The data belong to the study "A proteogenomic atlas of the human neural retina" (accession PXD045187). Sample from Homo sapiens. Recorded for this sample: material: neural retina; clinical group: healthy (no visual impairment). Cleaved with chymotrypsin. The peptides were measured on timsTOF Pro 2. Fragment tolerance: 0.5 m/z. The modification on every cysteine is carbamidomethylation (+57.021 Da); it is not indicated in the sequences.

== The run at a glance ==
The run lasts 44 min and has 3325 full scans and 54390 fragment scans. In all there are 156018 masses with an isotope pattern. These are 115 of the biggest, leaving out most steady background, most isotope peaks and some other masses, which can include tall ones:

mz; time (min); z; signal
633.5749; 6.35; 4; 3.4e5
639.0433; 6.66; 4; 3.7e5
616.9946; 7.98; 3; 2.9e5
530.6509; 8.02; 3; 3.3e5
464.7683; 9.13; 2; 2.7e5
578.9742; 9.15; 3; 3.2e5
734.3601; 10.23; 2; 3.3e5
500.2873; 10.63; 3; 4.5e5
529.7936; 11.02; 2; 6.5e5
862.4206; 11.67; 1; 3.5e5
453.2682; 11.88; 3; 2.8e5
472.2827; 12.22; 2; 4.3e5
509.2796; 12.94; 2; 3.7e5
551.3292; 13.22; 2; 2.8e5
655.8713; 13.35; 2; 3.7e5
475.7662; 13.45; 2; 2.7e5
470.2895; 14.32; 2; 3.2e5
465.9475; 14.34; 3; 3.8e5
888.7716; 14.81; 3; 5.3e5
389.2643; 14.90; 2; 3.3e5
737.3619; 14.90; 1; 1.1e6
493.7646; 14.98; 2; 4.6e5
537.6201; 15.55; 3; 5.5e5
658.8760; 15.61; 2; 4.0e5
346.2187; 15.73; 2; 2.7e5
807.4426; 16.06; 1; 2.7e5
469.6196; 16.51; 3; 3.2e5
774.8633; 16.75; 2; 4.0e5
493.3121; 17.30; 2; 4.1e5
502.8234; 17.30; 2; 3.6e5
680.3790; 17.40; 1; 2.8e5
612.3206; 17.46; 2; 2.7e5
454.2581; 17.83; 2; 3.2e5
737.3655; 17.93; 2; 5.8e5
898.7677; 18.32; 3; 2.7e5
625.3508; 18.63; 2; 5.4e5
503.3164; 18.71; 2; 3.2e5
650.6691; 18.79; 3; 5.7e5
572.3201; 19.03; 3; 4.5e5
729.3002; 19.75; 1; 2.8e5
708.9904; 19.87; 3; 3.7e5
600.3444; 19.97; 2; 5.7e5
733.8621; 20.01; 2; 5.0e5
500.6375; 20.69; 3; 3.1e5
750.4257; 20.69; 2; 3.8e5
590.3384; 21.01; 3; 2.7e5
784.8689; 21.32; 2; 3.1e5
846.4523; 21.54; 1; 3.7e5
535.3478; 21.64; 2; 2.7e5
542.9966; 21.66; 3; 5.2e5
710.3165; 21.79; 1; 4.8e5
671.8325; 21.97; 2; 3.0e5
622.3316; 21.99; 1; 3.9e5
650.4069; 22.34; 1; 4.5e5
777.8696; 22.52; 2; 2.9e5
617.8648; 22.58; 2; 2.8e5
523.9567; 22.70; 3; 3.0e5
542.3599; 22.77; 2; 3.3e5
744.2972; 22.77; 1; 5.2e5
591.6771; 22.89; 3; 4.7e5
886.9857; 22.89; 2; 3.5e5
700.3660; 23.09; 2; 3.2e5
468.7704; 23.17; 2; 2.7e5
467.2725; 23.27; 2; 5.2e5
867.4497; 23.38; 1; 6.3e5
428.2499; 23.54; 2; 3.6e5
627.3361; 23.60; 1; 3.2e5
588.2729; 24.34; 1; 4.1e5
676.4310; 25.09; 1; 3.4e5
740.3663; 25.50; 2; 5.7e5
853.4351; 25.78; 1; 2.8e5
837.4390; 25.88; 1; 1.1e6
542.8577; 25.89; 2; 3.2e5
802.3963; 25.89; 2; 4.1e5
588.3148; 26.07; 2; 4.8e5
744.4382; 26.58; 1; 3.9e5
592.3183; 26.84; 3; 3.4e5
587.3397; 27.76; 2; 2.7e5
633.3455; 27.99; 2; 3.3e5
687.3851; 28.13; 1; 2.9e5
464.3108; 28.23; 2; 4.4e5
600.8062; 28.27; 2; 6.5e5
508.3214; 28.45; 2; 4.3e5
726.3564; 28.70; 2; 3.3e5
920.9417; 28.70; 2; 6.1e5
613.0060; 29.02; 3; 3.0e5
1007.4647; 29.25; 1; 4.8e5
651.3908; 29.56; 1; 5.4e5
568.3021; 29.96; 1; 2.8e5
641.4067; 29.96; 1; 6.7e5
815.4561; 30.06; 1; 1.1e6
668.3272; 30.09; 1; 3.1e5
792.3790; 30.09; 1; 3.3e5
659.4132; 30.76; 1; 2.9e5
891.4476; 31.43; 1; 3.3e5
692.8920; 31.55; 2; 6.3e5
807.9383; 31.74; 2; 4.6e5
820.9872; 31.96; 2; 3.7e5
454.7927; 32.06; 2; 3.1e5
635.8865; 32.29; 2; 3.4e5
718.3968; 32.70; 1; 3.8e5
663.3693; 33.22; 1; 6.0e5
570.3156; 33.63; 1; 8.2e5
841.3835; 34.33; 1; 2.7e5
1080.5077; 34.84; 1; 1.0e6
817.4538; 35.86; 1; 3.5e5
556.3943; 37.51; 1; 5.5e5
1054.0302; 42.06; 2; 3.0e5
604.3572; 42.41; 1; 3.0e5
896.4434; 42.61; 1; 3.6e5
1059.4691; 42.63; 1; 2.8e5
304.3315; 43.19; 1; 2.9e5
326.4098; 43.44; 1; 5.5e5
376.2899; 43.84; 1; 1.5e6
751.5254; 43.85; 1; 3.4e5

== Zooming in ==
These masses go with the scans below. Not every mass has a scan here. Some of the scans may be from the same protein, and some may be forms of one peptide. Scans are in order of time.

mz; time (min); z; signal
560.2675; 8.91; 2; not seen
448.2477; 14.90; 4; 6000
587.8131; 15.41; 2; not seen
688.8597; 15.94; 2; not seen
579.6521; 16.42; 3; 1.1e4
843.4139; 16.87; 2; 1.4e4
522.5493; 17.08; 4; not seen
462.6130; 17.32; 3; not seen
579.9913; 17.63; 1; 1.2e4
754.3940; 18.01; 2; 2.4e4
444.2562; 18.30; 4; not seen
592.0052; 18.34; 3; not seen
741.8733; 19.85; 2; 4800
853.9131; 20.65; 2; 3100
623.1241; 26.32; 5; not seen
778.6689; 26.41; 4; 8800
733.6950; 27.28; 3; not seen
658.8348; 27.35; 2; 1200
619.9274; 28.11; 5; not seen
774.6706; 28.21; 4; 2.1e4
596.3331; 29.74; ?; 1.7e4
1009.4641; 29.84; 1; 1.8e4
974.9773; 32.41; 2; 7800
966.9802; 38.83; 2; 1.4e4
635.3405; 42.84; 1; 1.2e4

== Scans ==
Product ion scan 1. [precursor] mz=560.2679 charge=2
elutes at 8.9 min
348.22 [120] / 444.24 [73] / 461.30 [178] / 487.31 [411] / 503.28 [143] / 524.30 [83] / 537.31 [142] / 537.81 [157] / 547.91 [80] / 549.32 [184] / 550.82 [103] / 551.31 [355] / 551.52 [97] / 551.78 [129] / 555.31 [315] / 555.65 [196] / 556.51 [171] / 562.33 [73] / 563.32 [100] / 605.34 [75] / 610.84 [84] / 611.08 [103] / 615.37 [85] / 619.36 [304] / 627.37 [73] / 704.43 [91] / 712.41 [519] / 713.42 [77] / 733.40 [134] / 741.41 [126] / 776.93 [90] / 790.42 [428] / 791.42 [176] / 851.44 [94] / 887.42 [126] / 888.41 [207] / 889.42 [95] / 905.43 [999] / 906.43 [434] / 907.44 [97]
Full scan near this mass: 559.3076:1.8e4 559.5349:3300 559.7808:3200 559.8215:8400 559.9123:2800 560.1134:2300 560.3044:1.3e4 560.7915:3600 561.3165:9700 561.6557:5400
Annotated peaks: 348.22 -> y3, 461.30 -> y4, 551.31 -> prec-H2O++, 562.33 -> y5, 619.36 -> y6, 733.40 -> y7, 790.42 -> y8, 791.42 -> y8 M+1, 887.42 -> y9-H2O, 888.41 -> y9-NH3, 889.42 -> y9-NH3 M+1, 905.43 -> y9, 906.43 -> y9 M+1
Interpretation: DVDGNGTISKN
Conf.: almost certain

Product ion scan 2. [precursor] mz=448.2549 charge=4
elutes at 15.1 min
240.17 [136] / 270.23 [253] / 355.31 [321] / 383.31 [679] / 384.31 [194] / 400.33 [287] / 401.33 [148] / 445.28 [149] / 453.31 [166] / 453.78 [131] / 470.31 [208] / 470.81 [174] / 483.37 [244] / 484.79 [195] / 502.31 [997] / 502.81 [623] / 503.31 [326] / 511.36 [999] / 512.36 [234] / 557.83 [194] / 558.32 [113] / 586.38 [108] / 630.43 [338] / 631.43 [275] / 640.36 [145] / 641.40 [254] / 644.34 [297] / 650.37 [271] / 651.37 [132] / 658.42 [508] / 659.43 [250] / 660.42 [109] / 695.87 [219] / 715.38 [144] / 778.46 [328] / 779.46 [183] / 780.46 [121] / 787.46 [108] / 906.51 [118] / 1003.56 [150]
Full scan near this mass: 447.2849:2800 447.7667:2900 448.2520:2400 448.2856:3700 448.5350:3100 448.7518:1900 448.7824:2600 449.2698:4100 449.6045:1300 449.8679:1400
Annotated peaks: 270.23 -> b2, 355.31 -> a3, 383.31 -> b3, 384.31 -> b3 M+1, 453.78 -> y7++, 483.37 -> a4, 502.31 -> y8++, 511.36 -> b4, 512.36 -> b4 M+1, 557.83 -> y9-H2O++, 630.43 -> a5, 640.36 -> y10++ or b5-H2O, 641.40 -> b5-NH3, 650.37 -> y5, 651.37 -> y5 M+1, 658.42 -> b5, 659.43 -> b5 M+1, 778.46 -> y6, 779.46 -> y6 M+1, 787.46 -> b6, 906.51 -> y7, 1003.56 -> y8
Interpretation: RLIQFEPQKVKEKM[+15.9949]
Conf.: almost certain

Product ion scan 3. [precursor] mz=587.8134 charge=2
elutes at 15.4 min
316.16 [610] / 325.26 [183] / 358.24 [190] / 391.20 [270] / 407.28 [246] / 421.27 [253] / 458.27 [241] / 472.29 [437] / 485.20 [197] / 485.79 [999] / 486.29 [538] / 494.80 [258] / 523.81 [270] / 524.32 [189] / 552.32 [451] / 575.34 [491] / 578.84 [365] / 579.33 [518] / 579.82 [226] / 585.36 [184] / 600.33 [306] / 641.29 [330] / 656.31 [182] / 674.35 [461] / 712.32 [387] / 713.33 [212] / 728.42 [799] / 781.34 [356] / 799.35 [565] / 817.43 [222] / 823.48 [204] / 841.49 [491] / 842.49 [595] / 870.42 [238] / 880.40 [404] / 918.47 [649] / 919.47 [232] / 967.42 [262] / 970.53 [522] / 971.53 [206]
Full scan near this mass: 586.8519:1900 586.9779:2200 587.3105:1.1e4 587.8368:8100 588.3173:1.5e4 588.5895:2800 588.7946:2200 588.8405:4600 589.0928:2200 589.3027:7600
Annotated peaks: 358.24 -> b4, 421.27 -> b8++, 472.29 -> b5, 485.79 -> b9++, 523.81 -> y8++, 552.32 -> y9++, 575.34 -> y4, 578.84 -> prec-H2O++, 600.33 -> b6, 728.42 -> b7, 817.43 -> y6, 823.48 -> b8-H2O, 841.49 -> b8, 918.47 -> y7, 919.47 -> y7 M+1, 970.53 -> b9, 971.53 -> b9 M+1
Interpretation: AGKTNQKLEW
Conf.: almost certain

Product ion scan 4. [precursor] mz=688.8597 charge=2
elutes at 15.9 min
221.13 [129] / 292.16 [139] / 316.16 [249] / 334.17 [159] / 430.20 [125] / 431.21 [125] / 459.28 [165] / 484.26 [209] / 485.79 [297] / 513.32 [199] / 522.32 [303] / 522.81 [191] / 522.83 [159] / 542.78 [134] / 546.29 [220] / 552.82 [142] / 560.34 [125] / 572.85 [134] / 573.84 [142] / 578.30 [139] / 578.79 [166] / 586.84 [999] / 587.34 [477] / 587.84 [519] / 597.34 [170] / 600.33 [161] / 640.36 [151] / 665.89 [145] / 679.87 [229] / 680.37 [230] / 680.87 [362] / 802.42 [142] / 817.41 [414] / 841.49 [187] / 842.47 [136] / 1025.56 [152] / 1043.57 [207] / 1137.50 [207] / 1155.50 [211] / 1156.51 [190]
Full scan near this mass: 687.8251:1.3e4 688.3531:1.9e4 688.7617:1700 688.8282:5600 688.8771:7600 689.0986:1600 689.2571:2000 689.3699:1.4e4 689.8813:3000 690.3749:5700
Relative to scan 3, this peptide measures about 202.09 Da heavier. The peaks in common include that scan's y6. Shifted by that mass, divided by the ion's charge: that scan's b4 to 560.34 (b6 here), b6 to 802.42 (b8 here), b8 to 1043.57 (b10 here), b8++ to 522.32 (b10++ here), b9++ to 586.84 (b11++ here).
Annotated peaks: 316.16 -> y2-H2O, 334.17 -> y2, 431.21 -> a5, 459.28 -> b5, 522.32 -> b10++, 560.34 -> b6, 586.84 -> b11++, 679.87 -> prec-H2O++, 802.42 -> b8, 817.41 -> y6, 1025.56 -> b10-H2O, 1043.57 -> b10, 1155.50 -> b11-NH3, 1156.51 -> b11-NH3 M+1
Interpretation: TTAGKTNQKLEW
Conf.: almost certain

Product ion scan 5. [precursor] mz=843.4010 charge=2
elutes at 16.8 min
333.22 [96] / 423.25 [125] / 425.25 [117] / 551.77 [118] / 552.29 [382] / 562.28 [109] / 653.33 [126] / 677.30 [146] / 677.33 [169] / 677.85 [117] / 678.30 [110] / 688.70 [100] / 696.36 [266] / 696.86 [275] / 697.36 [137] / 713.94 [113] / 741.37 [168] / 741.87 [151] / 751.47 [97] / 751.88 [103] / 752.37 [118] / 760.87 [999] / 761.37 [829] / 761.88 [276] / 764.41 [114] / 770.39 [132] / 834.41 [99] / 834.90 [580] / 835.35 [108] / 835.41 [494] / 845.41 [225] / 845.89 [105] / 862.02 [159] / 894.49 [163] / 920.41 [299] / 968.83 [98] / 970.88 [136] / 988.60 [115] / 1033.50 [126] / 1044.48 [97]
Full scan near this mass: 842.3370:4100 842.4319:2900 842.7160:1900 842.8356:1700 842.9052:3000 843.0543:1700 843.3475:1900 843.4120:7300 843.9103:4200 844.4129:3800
Annotated peaks: 333.22 -> b3, 423.25 -> y3, 552.29 -> y4, 562.28 -> b5, 653.33 -> y5, 677.33 -> b6, 741.37 -> y12++, 760.87 -> b13++ or y13-H2O++, 834.41 -> prec-H2O++, 894.49 -> y7, 920.41 -> b8, 1033.50 -> b9
Interpretation: FGKNDDDKLTEKEF
Conf.: almost certain

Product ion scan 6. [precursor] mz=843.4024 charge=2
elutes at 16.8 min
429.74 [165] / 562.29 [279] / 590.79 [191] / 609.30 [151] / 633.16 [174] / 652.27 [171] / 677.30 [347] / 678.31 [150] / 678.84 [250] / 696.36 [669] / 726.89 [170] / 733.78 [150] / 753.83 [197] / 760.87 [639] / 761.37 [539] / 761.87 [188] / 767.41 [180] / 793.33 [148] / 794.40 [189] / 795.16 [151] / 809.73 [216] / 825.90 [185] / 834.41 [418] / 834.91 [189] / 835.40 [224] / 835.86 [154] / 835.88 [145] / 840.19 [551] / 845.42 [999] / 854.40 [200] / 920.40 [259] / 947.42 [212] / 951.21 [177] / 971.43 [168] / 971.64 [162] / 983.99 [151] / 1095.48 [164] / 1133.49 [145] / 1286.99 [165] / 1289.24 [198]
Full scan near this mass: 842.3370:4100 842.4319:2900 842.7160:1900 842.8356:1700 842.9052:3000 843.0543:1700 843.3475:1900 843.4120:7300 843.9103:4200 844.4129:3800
Same precursor as scan 5 and at about the same time. Recurring here: that scan's b5, b6 and b8.
Annotated peaks: 562.29 -> b5, 677.30 -> b6, 678.31 -> b6 M+1, 696.36 -> b12++, 760.87 -> b13++ or y13-H2O++, 834.41 -> prec-H2O++, 920.40 -> b8
Interpretation: FGKNDDDKLTEKEF
Conf.: highly likely

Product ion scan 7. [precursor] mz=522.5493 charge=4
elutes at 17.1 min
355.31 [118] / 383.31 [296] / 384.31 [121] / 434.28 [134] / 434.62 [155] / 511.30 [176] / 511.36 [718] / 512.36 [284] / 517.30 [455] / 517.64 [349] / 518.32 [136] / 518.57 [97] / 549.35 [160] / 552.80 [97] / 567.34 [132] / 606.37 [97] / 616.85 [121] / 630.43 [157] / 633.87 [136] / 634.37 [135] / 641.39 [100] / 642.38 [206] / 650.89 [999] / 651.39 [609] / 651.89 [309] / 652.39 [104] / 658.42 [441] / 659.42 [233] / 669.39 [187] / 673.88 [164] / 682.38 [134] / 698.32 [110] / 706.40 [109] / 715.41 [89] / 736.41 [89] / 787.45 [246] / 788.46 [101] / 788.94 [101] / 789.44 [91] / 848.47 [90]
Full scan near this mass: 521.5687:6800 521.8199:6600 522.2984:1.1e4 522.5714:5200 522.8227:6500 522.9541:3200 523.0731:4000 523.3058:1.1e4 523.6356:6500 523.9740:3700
Compared with scan 2, the neutral mass is about 297.18 Da heavier. The peaks in common include that scan's b3, b4, b5 and b6. Moved by the same mass, divided by the ion's charge: that scan's y8++ to 650.89 (y11++ here).
Annotated peaks: 355.31 -> a3, 383.31 -> b3, 511.36 -> b4, 512.36 -> b4 M+1, 630.43 -> a5, 641.39 -> b5-NH3, 650.89 -> y11++, 658.42 -> b5, 659.42 -> b5 M+1, 715.41 -> y12++, 787.45 -> b6, 788.46 -> b6 M+1, 788.94 -> y13++, 848.47 -> y7
Interpretation: RLIQFEPQKVKEKMKNA
Conf.: highly likely

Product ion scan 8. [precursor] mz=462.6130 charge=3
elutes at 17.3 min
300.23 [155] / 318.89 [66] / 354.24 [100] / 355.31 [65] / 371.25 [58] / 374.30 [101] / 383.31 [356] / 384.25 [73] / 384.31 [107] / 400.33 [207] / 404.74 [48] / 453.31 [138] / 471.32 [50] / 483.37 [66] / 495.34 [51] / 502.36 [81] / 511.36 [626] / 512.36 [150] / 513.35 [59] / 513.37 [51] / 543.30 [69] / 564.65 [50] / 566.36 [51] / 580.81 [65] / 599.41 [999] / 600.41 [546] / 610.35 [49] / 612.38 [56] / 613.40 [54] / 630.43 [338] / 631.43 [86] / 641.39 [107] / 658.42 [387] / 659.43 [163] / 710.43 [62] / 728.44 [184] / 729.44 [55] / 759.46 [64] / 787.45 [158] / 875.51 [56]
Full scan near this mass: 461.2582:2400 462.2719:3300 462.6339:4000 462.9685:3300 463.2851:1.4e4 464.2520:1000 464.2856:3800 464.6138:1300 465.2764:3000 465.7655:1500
Compared with scan 7, this peptide measures about 701.35 Da lighter. The peaks in common include scan 7's b3, b4, b5 and b6. Shifted by that mass, divided by the ion's charge: that scan's y11++ to 300.23 (y5++ here).
Annotated peaks: 300.23 -> y5++, 374.30 -> y3, 383.31 -> b3, 384.25 -> b3 M+1, 483.37 -> a4, 502.36 -> y4, 511.36 -> b4, 512.36 -> b4 M+1, 599.41 -> y5, 641.39 -> b5-NH3, 658.42 -> b5, 659.43 -> b5 M+1, 710.43 -> y6-H2O, 728.44 -> y6, 729.44 -> y6 M+1, 787.45 -> b6, 875.51 -> y7
Interpretation: RLIQFEPQKVK
Conf.: almost certain

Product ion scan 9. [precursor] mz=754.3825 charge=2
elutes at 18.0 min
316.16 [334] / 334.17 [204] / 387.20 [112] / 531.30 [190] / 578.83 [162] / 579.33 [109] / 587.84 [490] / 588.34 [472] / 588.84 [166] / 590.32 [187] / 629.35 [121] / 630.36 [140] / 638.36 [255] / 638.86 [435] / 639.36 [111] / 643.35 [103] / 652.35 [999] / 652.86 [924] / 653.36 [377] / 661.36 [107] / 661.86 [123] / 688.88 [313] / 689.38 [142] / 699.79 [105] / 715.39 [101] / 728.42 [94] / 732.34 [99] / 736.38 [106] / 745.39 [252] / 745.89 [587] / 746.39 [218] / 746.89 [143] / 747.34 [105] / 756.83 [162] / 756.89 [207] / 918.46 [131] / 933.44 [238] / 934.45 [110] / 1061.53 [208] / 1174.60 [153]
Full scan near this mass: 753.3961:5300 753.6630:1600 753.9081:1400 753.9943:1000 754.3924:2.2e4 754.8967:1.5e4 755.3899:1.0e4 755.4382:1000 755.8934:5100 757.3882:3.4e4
Against scan 4, the neutral mass is about 131.05 Da heavier. Shifted by that mass, divided by the ion's charge: scan 4's b5 to 590.32 (b6 here), b8 to 933.44 (b9 here), b11++ to 652.35 (b12++ here).
Annotated peaks: 316.16 -> b3-H2O, 334.17 -> y2 or b3, 387.20 -> b4-H2O, 531.30 -> b10++, 578.83 -> y10-H2O++ or b11-H2O++, 587.84 -> y10++ or b11++, 590.32 -> b6, 638.36 -> y11++, 652.35 -> b12++, 688.88 -> y12++, 745.39 -> prec-H2O++, 918.46 -> y7, 933.44 -> b9, 934.45 -> b9 M+1, 1061.53 -> b10, 1174.60 -> y10 or b11
Interpretation: MTTAGKTNQKLEW
Conf.: almost certain

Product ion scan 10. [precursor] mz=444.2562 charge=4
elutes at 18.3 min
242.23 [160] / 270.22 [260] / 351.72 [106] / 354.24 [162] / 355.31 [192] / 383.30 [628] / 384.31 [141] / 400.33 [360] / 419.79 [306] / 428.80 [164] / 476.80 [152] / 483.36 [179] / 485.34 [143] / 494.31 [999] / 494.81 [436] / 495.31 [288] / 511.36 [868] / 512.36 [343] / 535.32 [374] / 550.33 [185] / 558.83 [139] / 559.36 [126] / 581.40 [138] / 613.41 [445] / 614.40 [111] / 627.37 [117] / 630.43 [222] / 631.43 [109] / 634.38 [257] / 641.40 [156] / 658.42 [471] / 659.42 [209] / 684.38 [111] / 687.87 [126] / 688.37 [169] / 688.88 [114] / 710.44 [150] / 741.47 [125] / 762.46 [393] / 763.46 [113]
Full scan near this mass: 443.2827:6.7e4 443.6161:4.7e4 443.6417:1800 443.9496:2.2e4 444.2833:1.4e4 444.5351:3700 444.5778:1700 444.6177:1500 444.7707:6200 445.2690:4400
Compared with scan 2, this peptide measures about 15.99 Da lighter. Recurring here: scan 2's b2, b3, b4 and b5. Shifted by that mass, divided by the ion's charge: scan 2's y5 to 634.38, y6 to 762.46, y8++ to 494.31.
Annotated peaks: 242.23 -> a2, 270.22 -> b2, 355.31 -> a3, 383.30 -> b3, 384.31 -> b3 M+1, 483.36 -> a4, 494.31 -> y8++, 511.36 -> b4, 512.36 -> b4 M+1, 535.32 -> y4, 558.83 -> y9++, 630.43 -> a5, 634.38 -> y5, 641.40 -> b5-NH3, 658.42 -> b5, 659.42 -> b5 M+1, 684.38 -> b11++, 762.46 -> y6, 763.46 -> y6 M+1
Interpretation: RLIQFEPQKVKEKM
Conf.: almost certain

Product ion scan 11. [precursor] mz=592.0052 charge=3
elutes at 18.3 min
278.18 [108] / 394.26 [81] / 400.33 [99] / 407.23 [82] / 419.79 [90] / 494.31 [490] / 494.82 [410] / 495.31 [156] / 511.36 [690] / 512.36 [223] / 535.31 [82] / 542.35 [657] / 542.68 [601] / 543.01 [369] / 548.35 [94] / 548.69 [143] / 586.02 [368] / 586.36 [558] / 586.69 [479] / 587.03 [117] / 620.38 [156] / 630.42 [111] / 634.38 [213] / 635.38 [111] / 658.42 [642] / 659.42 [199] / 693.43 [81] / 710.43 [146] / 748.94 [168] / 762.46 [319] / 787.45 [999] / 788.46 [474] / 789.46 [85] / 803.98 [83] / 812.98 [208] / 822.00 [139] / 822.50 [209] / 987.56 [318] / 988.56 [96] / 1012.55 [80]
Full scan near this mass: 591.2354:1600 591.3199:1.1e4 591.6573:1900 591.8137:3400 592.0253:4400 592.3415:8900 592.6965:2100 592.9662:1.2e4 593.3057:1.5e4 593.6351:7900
The same neutral mass as scan 10, in a different charge state and at about the same time. Shared peaks include scan 10's b4, b5, y4, y5, y6 and y8++.
Annotated peaks: 278.18 -> y2, 394.26 -> b6++, 407.23 -> y3, 494.31 -> y8++, 511.36 -> b4, 512.36 -> b4 M+1, 535.31 -> y4, 542.35 -> b13+++, 586.36 -> prec-H2O+++, 620.38 -> b10++, 630.42 -> a5, 634.38 -> y5, 635.38 -> y5 M+1, 658.42 -> b5, 659.42 -> b5 M+1, 748.94 -> b12++, 762.46 -> y6, 787.45 -> b6, 788.46 -> b6 M+1, 803.98 -> b13-H2O++, 812.98 -> b13++, 987.56 -> y8, 988.56 -> y8 M+1, 1012.55 -> b8
Interpretation: RLIQFEPQKVKEKM
Conf.: almost certain

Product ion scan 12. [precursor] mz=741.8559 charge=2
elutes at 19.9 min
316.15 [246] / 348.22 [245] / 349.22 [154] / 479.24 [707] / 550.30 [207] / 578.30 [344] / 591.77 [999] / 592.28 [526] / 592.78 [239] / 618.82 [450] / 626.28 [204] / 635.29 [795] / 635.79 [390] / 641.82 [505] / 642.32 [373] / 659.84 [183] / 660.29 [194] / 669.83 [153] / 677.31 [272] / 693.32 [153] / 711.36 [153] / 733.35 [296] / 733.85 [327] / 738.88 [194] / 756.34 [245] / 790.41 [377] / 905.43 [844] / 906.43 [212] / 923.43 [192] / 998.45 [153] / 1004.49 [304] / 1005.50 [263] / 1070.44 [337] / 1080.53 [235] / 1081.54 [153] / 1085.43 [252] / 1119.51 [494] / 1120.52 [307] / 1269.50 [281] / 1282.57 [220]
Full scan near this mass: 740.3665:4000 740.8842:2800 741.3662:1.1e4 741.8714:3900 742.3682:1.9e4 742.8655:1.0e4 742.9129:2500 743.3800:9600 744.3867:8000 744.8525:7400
Compared with scan 1, the neutral mass is about 363.18 Da heavier. Shared peaks include scan 1's y3, y7, y8 and y9.
Annotated peaks: 348.22 -> y3, 479.24 -> b4, 550.30 -> a5, 578.30 -> b5, 641.82 -> y12++, 693.32 -> b6, 733.35 -> y7, 790.41 -> y8, 905.43 -> y9, 906.43 -> y9 M+1, 1004.49 -> y10, 1119.51 -> y11, 1120.52 -> y11 M+1, 1282.57 -> y12
Interpretation: SLYDVDGNGTISKN
Conf.: almost certain

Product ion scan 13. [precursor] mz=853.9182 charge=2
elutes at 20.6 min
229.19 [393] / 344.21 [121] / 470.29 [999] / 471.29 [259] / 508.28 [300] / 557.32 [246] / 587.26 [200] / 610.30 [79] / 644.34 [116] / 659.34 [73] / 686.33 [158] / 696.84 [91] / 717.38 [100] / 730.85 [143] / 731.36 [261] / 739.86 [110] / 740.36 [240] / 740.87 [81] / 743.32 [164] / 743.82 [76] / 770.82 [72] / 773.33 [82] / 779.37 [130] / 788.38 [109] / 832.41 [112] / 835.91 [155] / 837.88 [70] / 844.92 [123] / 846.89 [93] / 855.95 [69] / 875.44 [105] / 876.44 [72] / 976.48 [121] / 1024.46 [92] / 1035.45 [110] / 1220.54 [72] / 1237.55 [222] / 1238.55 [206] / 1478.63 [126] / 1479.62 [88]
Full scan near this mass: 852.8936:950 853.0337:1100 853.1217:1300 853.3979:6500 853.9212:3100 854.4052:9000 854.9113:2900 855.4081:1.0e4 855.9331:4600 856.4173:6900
Annotated peaks: 229.19 -> y2, 344.21 -> b3, 470.29 -> y5, 471.29 -> y5 M+1, 557.32 -> y6, 610.30 -> b12-H2O++, 644.34 -> y7, 717.38 -> b6, 731.36 -> y8, 739.86 -> b15++, 788.38 -> b16++, 832.41 -> y9, 844.92 -> prec-H2O++, 875.44 -> b8, 876.44 -> b8 M+1, 976.48 -> b9, 1220.54 -> b12-NH3, 1237.55 -> b12, 1238.55 -> b12 M+1, 1478.63 -> b15, 1479.62 -> b15 M+1
Interpretation: TIEMNKSATSSSPGSPL
Conf.: almost certain

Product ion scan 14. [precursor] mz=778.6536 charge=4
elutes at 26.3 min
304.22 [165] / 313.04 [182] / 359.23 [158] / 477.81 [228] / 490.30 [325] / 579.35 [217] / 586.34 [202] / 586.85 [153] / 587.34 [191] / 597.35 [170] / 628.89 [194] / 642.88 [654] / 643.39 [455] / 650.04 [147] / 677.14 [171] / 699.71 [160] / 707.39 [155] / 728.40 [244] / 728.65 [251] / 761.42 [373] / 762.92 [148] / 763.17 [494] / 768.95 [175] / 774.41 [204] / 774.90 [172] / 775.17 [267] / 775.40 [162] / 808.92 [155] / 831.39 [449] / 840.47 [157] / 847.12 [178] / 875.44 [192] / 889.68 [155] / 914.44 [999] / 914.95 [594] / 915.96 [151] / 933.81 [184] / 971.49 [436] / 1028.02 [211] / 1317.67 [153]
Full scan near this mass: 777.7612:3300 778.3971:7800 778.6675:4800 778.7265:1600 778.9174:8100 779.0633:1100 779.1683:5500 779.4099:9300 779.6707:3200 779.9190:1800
Annotated peaks: 490.30 -> b4, 586.34 -> b10++, 642.88 -> b11++, 728.40 -> y18+++ or b19+++, 761.42 -> y19+++, 774.41 -> prec-H2O++++, 831.39 -> b7, 889.68 -> b23+++, 914.44 -> y15++, 971.49 -> y16++, 1028.02 -> y17++
Interpretation: KM[+15.9949]ITPEDVKLLPDDENTPEKRAEKIW
Conf.: highly likely

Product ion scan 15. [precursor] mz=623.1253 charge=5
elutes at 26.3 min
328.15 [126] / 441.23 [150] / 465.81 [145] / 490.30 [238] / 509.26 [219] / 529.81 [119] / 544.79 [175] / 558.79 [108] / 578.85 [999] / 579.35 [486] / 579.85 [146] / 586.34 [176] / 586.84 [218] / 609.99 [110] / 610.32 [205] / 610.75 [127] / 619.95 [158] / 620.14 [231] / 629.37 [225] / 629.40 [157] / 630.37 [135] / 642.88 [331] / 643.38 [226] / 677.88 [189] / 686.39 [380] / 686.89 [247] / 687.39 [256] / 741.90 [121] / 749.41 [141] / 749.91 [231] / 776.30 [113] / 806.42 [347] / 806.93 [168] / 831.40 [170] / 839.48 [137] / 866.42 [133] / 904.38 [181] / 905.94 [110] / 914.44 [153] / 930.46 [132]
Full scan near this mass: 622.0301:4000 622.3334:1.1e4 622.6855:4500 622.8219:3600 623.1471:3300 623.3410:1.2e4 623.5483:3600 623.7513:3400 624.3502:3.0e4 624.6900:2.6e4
Same neutral mass as scan 14, in a different charge state and at about the same time. Recurring here: scan 14's b4, b7, b10++, b11++ and y15++.
Annotated peaks: 465.81 -> b8++ or y7++, 490.30 -> b4, 529.81 -> b9++, 578.85 -> y9++, 586.34 -> b10++, 610.32 -> y15+++, 629.37 -> y5-NH3 or y10++, 642.88 -> b11++, 686.39 -> y11++, 806.42 -> b14++, 831.40 -> b7, 914.44 -> y15++, 930.46 -> y7 or b8
Interpretation: KM[+15.9949]ITPEDVKLLPDDENTPEKRAEKIW
Conf.: highly likely

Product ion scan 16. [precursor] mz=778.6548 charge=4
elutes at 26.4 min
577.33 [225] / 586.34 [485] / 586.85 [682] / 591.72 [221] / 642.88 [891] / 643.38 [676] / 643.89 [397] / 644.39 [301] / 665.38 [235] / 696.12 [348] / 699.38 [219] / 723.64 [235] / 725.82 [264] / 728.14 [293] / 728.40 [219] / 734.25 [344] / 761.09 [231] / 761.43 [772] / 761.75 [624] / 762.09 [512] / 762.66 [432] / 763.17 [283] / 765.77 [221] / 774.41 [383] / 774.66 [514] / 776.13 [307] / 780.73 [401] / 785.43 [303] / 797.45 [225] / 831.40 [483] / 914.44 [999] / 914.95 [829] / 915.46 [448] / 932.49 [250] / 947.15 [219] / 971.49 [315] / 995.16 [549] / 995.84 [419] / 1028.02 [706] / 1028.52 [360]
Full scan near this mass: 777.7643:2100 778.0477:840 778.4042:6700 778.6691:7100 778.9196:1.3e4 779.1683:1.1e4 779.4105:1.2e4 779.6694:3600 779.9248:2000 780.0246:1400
The same neutral mass as scan 15, at another charge and at about the same time. The peaks in common include scan 15's b7, b10++, b11++ and y15++.
Annotated peaks: 586.34 -> b10++, 642.88 -> b11++, 699.38 -> b6-NH3, 728.14 -> b19+++ or y18+++, 761.09 -> y19+++, 774.41 -> prec-H2O++++, 797.45 -> b14-H2O++, 831.40 -> b7, 914.44 -> y15++, 932.49 -> b24+++, 971.49 -> y16++, 1028.02 -> y17++
Interpretation: KM[+15.9949]ITPEDVKLLPDDENTPEKRAEKIW
Conf.: highly likely

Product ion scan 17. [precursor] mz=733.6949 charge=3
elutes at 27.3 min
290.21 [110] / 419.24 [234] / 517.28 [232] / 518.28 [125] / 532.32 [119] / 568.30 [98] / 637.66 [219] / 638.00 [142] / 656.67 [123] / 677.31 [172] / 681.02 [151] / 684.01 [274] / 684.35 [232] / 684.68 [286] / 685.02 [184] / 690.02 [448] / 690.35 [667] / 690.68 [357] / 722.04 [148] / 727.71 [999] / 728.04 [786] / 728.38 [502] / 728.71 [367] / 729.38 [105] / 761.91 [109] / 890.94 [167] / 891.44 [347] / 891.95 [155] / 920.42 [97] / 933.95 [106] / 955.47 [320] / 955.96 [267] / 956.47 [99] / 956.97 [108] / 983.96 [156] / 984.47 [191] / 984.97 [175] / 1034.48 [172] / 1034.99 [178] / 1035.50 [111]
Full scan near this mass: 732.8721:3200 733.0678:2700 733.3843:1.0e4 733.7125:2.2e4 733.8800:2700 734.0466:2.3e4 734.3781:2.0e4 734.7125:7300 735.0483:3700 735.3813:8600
Annotated peaks: 290.21 -> y3, 419.24 -> y4, 517.28 -> b9++, 532.32 -> y5, 677.31 -> b6, 690.35 -> b18+++, 727.71 -> prec-H2O+++, 761.91 -> y13++, 890.94 -> b15++, 920.42 -> b8, 933.95 -> y16++, 955.47 -> b16++, 984.47 -> b17++, 1034.99 -> b18++
Interpretation: FGKNDDDKLTEKEFIEGTL
Conf.: almost certain

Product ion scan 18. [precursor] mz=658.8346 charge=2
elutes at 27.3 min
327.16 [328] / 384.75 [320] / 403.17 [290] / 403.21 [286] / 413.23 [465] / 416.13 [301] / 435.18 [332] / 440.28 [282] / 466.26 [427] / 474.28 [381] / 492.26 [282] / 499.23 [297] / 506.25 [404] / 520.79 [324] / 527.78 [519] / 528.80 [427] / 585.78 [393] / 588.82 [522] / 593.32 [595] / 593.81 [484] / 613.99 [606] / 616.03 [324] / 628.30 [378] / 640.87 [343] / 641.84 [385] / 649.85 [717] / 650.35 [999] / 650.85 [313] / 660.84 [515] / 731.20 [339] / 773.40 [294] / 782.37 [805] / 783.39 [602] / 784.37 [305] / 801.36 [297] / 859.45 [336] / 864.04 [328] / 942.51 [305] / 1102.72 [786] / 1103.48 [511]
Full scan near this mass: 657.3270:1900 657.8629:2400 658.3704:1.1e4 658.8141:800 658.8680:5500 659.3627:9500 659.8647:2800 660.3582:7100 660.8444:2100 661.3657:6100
Annotated peaks: no ion series assigned
Interpretation: unassigned

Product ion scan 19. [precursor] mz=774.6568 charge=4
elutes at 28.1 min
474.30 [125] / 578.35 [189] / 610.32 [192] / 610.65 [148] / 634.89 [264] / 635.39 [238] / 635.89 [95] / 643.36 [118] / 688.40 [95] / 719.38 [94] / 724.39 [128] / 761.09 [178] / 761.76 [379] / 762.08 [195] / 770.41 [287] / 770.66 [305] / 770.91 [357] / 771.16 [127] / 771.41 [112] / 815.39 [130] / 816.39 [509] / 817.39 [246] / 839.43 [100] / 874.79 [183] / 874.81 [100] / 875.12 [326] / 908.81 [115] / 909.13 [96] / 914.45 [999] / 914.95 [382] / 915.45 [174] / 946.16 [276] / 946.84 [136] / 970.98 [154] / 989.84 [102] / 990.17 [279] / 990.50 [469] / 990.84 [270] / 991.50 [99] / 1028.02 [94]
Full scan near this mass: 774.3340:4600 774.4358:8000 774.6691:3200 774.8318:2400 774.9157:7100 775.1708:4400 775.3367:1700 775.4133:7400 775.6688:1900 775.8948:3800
Relative to scan 14, the neutral mass is about 15.99 Da lighter. The peaks in common include scan 14's y17++. Shifted by that mass, divided by the ion's charge: scan 14's b4 to 474.30, b7 to 815.39, b10++ to 578.35, b11++ to 634.89.
Annotated peaks: 474.30 -> b4, 578.35 -> b10++, 634.89 -> b11++, 770.41 -> prec-H2O++++, 815.39 -> b7, 875.12 -> y22+++, 908.81 -> y23+++, 914.95 -> y15++, 970.98 -> y16++ or b17++, 990.17 -> y25+++, 1028.02 -> y17++
Interpretation: KMITPEDVKLLPDDENTPEKRAEKIW
Conf.: highly likely

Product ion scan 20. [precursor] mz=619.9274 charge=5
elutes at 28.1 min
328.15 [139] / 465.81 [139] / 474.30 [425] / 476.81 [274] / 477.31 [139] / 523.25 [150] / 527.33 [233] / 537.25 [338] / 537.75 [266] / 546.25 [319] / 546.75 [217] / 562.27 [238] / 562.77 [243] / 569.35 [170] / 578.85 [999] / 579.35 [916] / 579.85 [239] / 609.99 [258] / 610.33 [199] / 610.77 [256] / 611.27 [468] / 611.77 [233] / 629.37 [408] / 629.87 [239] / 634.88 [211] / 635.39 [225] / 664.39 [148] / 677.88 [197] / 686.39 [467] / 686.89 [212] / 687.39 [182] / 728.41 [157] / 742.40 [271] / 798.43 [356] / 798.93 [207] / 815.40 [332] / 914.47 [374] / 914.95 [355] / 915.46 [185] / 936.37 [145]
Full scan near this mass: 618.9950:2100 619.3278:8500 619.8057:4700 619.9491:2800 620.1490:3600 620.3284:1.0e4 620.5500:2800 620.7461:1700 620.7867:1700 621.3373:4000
The same neutral mass as scan 19, in a different charge state and at about the same time. The peaks in common include scan 19's b4, b7 and b11++.
Annotated peaks: 465.81 -> y7++, 474.30 -> b4, 610.33 -> y15+++, 629.37 -> y10++ or y5-NH3, 634.88 -> b11++, 686.39 -> y11++, 728.41 -> y18+++, 798.43 -> b14++, 815.40 -> b7, 914.47 -> b8 or y15++
Interpretation: KMITPEDVKLLPDDENTPEKRAEKIW
Conf.: highly likely

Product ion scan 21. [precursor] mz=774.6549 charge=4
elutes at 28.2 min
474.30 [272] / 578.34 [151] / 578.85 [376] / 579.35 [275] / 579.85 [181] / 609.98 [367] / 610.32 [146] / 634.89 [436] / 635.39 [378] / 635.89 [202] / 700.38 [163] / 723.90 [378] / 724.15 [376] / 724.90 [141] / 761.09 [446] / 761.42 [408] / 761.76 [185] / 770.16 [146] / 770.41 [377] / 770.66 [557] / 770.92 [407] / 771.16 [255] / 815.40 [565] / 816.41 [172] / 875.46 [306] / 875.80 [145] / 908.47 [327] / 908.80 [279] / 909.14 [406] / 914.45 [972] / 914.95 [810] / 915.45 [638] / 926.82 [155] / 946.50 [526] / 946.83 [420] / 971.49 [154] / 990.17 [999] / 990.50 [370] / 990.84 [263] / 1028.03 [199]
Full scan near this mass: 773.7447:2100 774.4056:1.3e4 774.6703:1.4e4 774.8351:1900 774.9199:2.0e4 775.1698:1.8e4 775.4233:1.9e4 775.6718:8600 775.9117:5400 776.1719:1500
The same precursor as scan 19 and at about the same time. Recurring here: scan 19's b4, b7, b10++, b11++, y17++, y23+++ and y25+++.
Annotated peaks: 474.30 -> b4, 578.34 -> b10++, 610.32 -> y15+++, 634.89 -> b11++, 700.38 -> b6, 761.42 -> y19+++, 770.41 -> prec-H2O++++, 815.40 -> b7, 816.41 -> b7 M+1, 908.80 -> y23+++, 914.45 -> b8 or y15++, 946.50 -> y24+++, 971.49 -> y16++, 990.17 -> y25+++, 1028.03 -> y17++
Interpretation: KMITPEDVKLLPDDENTPEKRAEKIW
Conf.: highly likely

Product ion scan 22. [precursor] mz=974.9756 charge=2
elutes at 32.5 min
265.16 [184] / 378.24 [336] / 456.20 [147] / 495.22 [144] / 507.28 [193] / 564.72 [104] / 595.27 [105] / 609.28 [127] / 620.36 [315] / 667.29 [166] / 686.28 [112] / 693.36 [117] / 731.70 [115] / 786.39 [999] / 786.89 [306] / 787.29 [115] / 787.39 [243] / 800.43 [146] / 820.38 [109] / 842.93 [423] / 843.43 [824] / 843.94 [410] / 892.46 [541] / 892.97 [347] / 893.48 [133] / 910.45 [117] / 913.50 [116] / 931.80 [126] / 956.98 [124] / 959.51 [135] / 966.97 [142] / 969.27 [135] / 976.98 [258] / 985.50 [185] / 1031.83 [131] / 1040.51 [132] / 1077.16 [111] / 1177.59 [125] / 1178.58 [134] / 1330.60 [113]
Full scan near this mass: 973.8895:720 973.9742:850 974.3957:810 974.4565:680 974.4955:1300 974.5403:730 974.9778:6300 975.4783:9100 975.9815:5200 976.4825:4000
Annotated peaks: 265.16 -> y2, 378.24 -> y3, 507.28 -> y4, 620.36 -> y5, 786.39 -> b15++, 842.93 -> b16++, 892.46 -> b17++, 959.51 -> a10, 1177.59 -> y10
Interpretation: DVDGNGTISKNEVLEIVM[+15.9949]
Conf.: highly likely

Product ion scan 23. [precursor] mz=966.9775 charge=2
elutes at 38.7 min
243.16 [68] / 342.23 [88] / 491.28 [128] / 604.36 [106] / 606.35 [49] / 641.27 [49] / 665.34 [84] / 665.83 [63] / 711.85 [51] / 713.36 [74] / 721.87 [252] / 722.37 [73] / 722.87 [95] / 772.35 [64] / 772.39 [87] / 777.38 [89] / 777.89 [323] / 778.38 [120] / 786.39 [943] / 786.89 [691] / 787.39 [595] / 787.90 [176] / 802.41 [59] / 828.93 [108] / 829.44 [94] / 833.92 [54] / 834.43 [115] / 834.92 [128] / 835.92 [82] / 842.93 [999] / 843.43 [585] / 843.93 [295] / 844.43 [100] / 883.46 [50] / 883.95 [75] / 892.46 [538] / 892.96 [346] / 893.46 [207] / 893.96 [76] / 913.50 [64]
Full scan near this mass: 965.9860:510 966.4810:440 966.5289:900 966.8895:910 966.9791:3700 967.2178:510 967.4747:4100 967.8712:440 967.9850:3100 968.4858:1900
Against scan 22, this peptide measures about 16.00 Da lighter. Shared peaks include that scan's b15++, b16++ and b17++. Moved by the same mass: that scan's y4 to 491.28, y5 to 604.36.
Annotated peaks: 491.28 -> y4, 604.36 -> y5, 641.27 -> b7-H2O, 665.34 -> b13++, 721.87 -> b14++, 772.39 -> b8, 786.39 -> b15++, 802.41 -> y15++, 842.93 -> b16++, 892.46 -> b17++
Interpretation: DVDGNGTISKNEVLEIVM
Conf.: highly likely

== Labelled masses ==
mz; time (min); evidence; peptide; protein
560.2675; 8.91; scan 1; DVDGNGTISKN; RCVRN
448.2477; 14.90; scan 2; RLIQFEPQKVKEKM[+15.9949]; RCVRN
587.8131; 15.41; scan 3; AGKTNQKLEW; RCVRN
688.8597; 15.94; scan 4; TTAGKTNQKLEW; RCVRN
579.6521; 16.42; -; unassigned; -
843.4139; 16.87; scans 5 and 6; FGKNDDDKLTEKEF; RCVRN
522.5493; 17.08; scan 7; RLIQFEPQKVKEKMKNA; RCVRN
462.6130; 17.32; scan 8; RLIQFEPQKVK; RCVRN
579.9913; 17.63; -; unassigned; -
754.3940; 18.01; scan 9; MTTAGKTNQKLEW; RCVRN
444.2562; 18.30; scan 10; RLIQFEPQKVKEKM; RCVRN
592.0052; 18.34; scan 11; RLIQFEPQKVKEKM; RCVRN
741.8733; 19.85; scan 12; SLYDVDGNGTISKN; RCVRN
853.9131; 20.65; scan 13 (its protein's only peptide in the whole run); TIEMNKSATSSSPGSPL; ATP2B1 (rests on one peptide)
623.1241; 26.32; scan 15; KM[+15.9949]ITPEDVKLLPDDENTPEKRAEKIW; RCVRN
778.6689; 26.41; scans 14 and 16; KM[+15.9949]ITPEDVKLLPDDENTPEKRAEKIW; RCVRN
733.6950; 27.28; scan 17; FGKNDDDKLTEKEFIEGTL; RCVRN
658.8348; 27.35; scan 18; unassigned; -
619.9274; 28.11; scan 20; KMITPEDVKLLPDDENTPEKRAEKIW; RCVRN
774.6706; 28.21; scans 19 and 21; KMITPEDVKLLPDDENTPEKRAEKIW; RCVRN
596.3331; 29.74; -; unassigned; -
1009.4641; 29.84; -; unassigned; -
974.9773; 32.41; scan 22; DVDGNGTISKNEVLEIVM[+15.9949]; RCVRN
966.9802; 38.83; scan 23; DVDGNGTISKNEVLEIVM; RCVRN
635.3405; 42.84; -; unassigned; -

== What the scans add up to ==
- Scans 1, 2, 3, 4, 5, 6, 7, 8, 9, 10, 11, 12, 14, 15, 16, 17, 19, 20, 21, 22 and 23: 12 peptides of Recoverin (RCVRN, P35243). These scans cover residues 92-104, 107-127, 131-156, 159-177 and 184-200 of its 200 residues.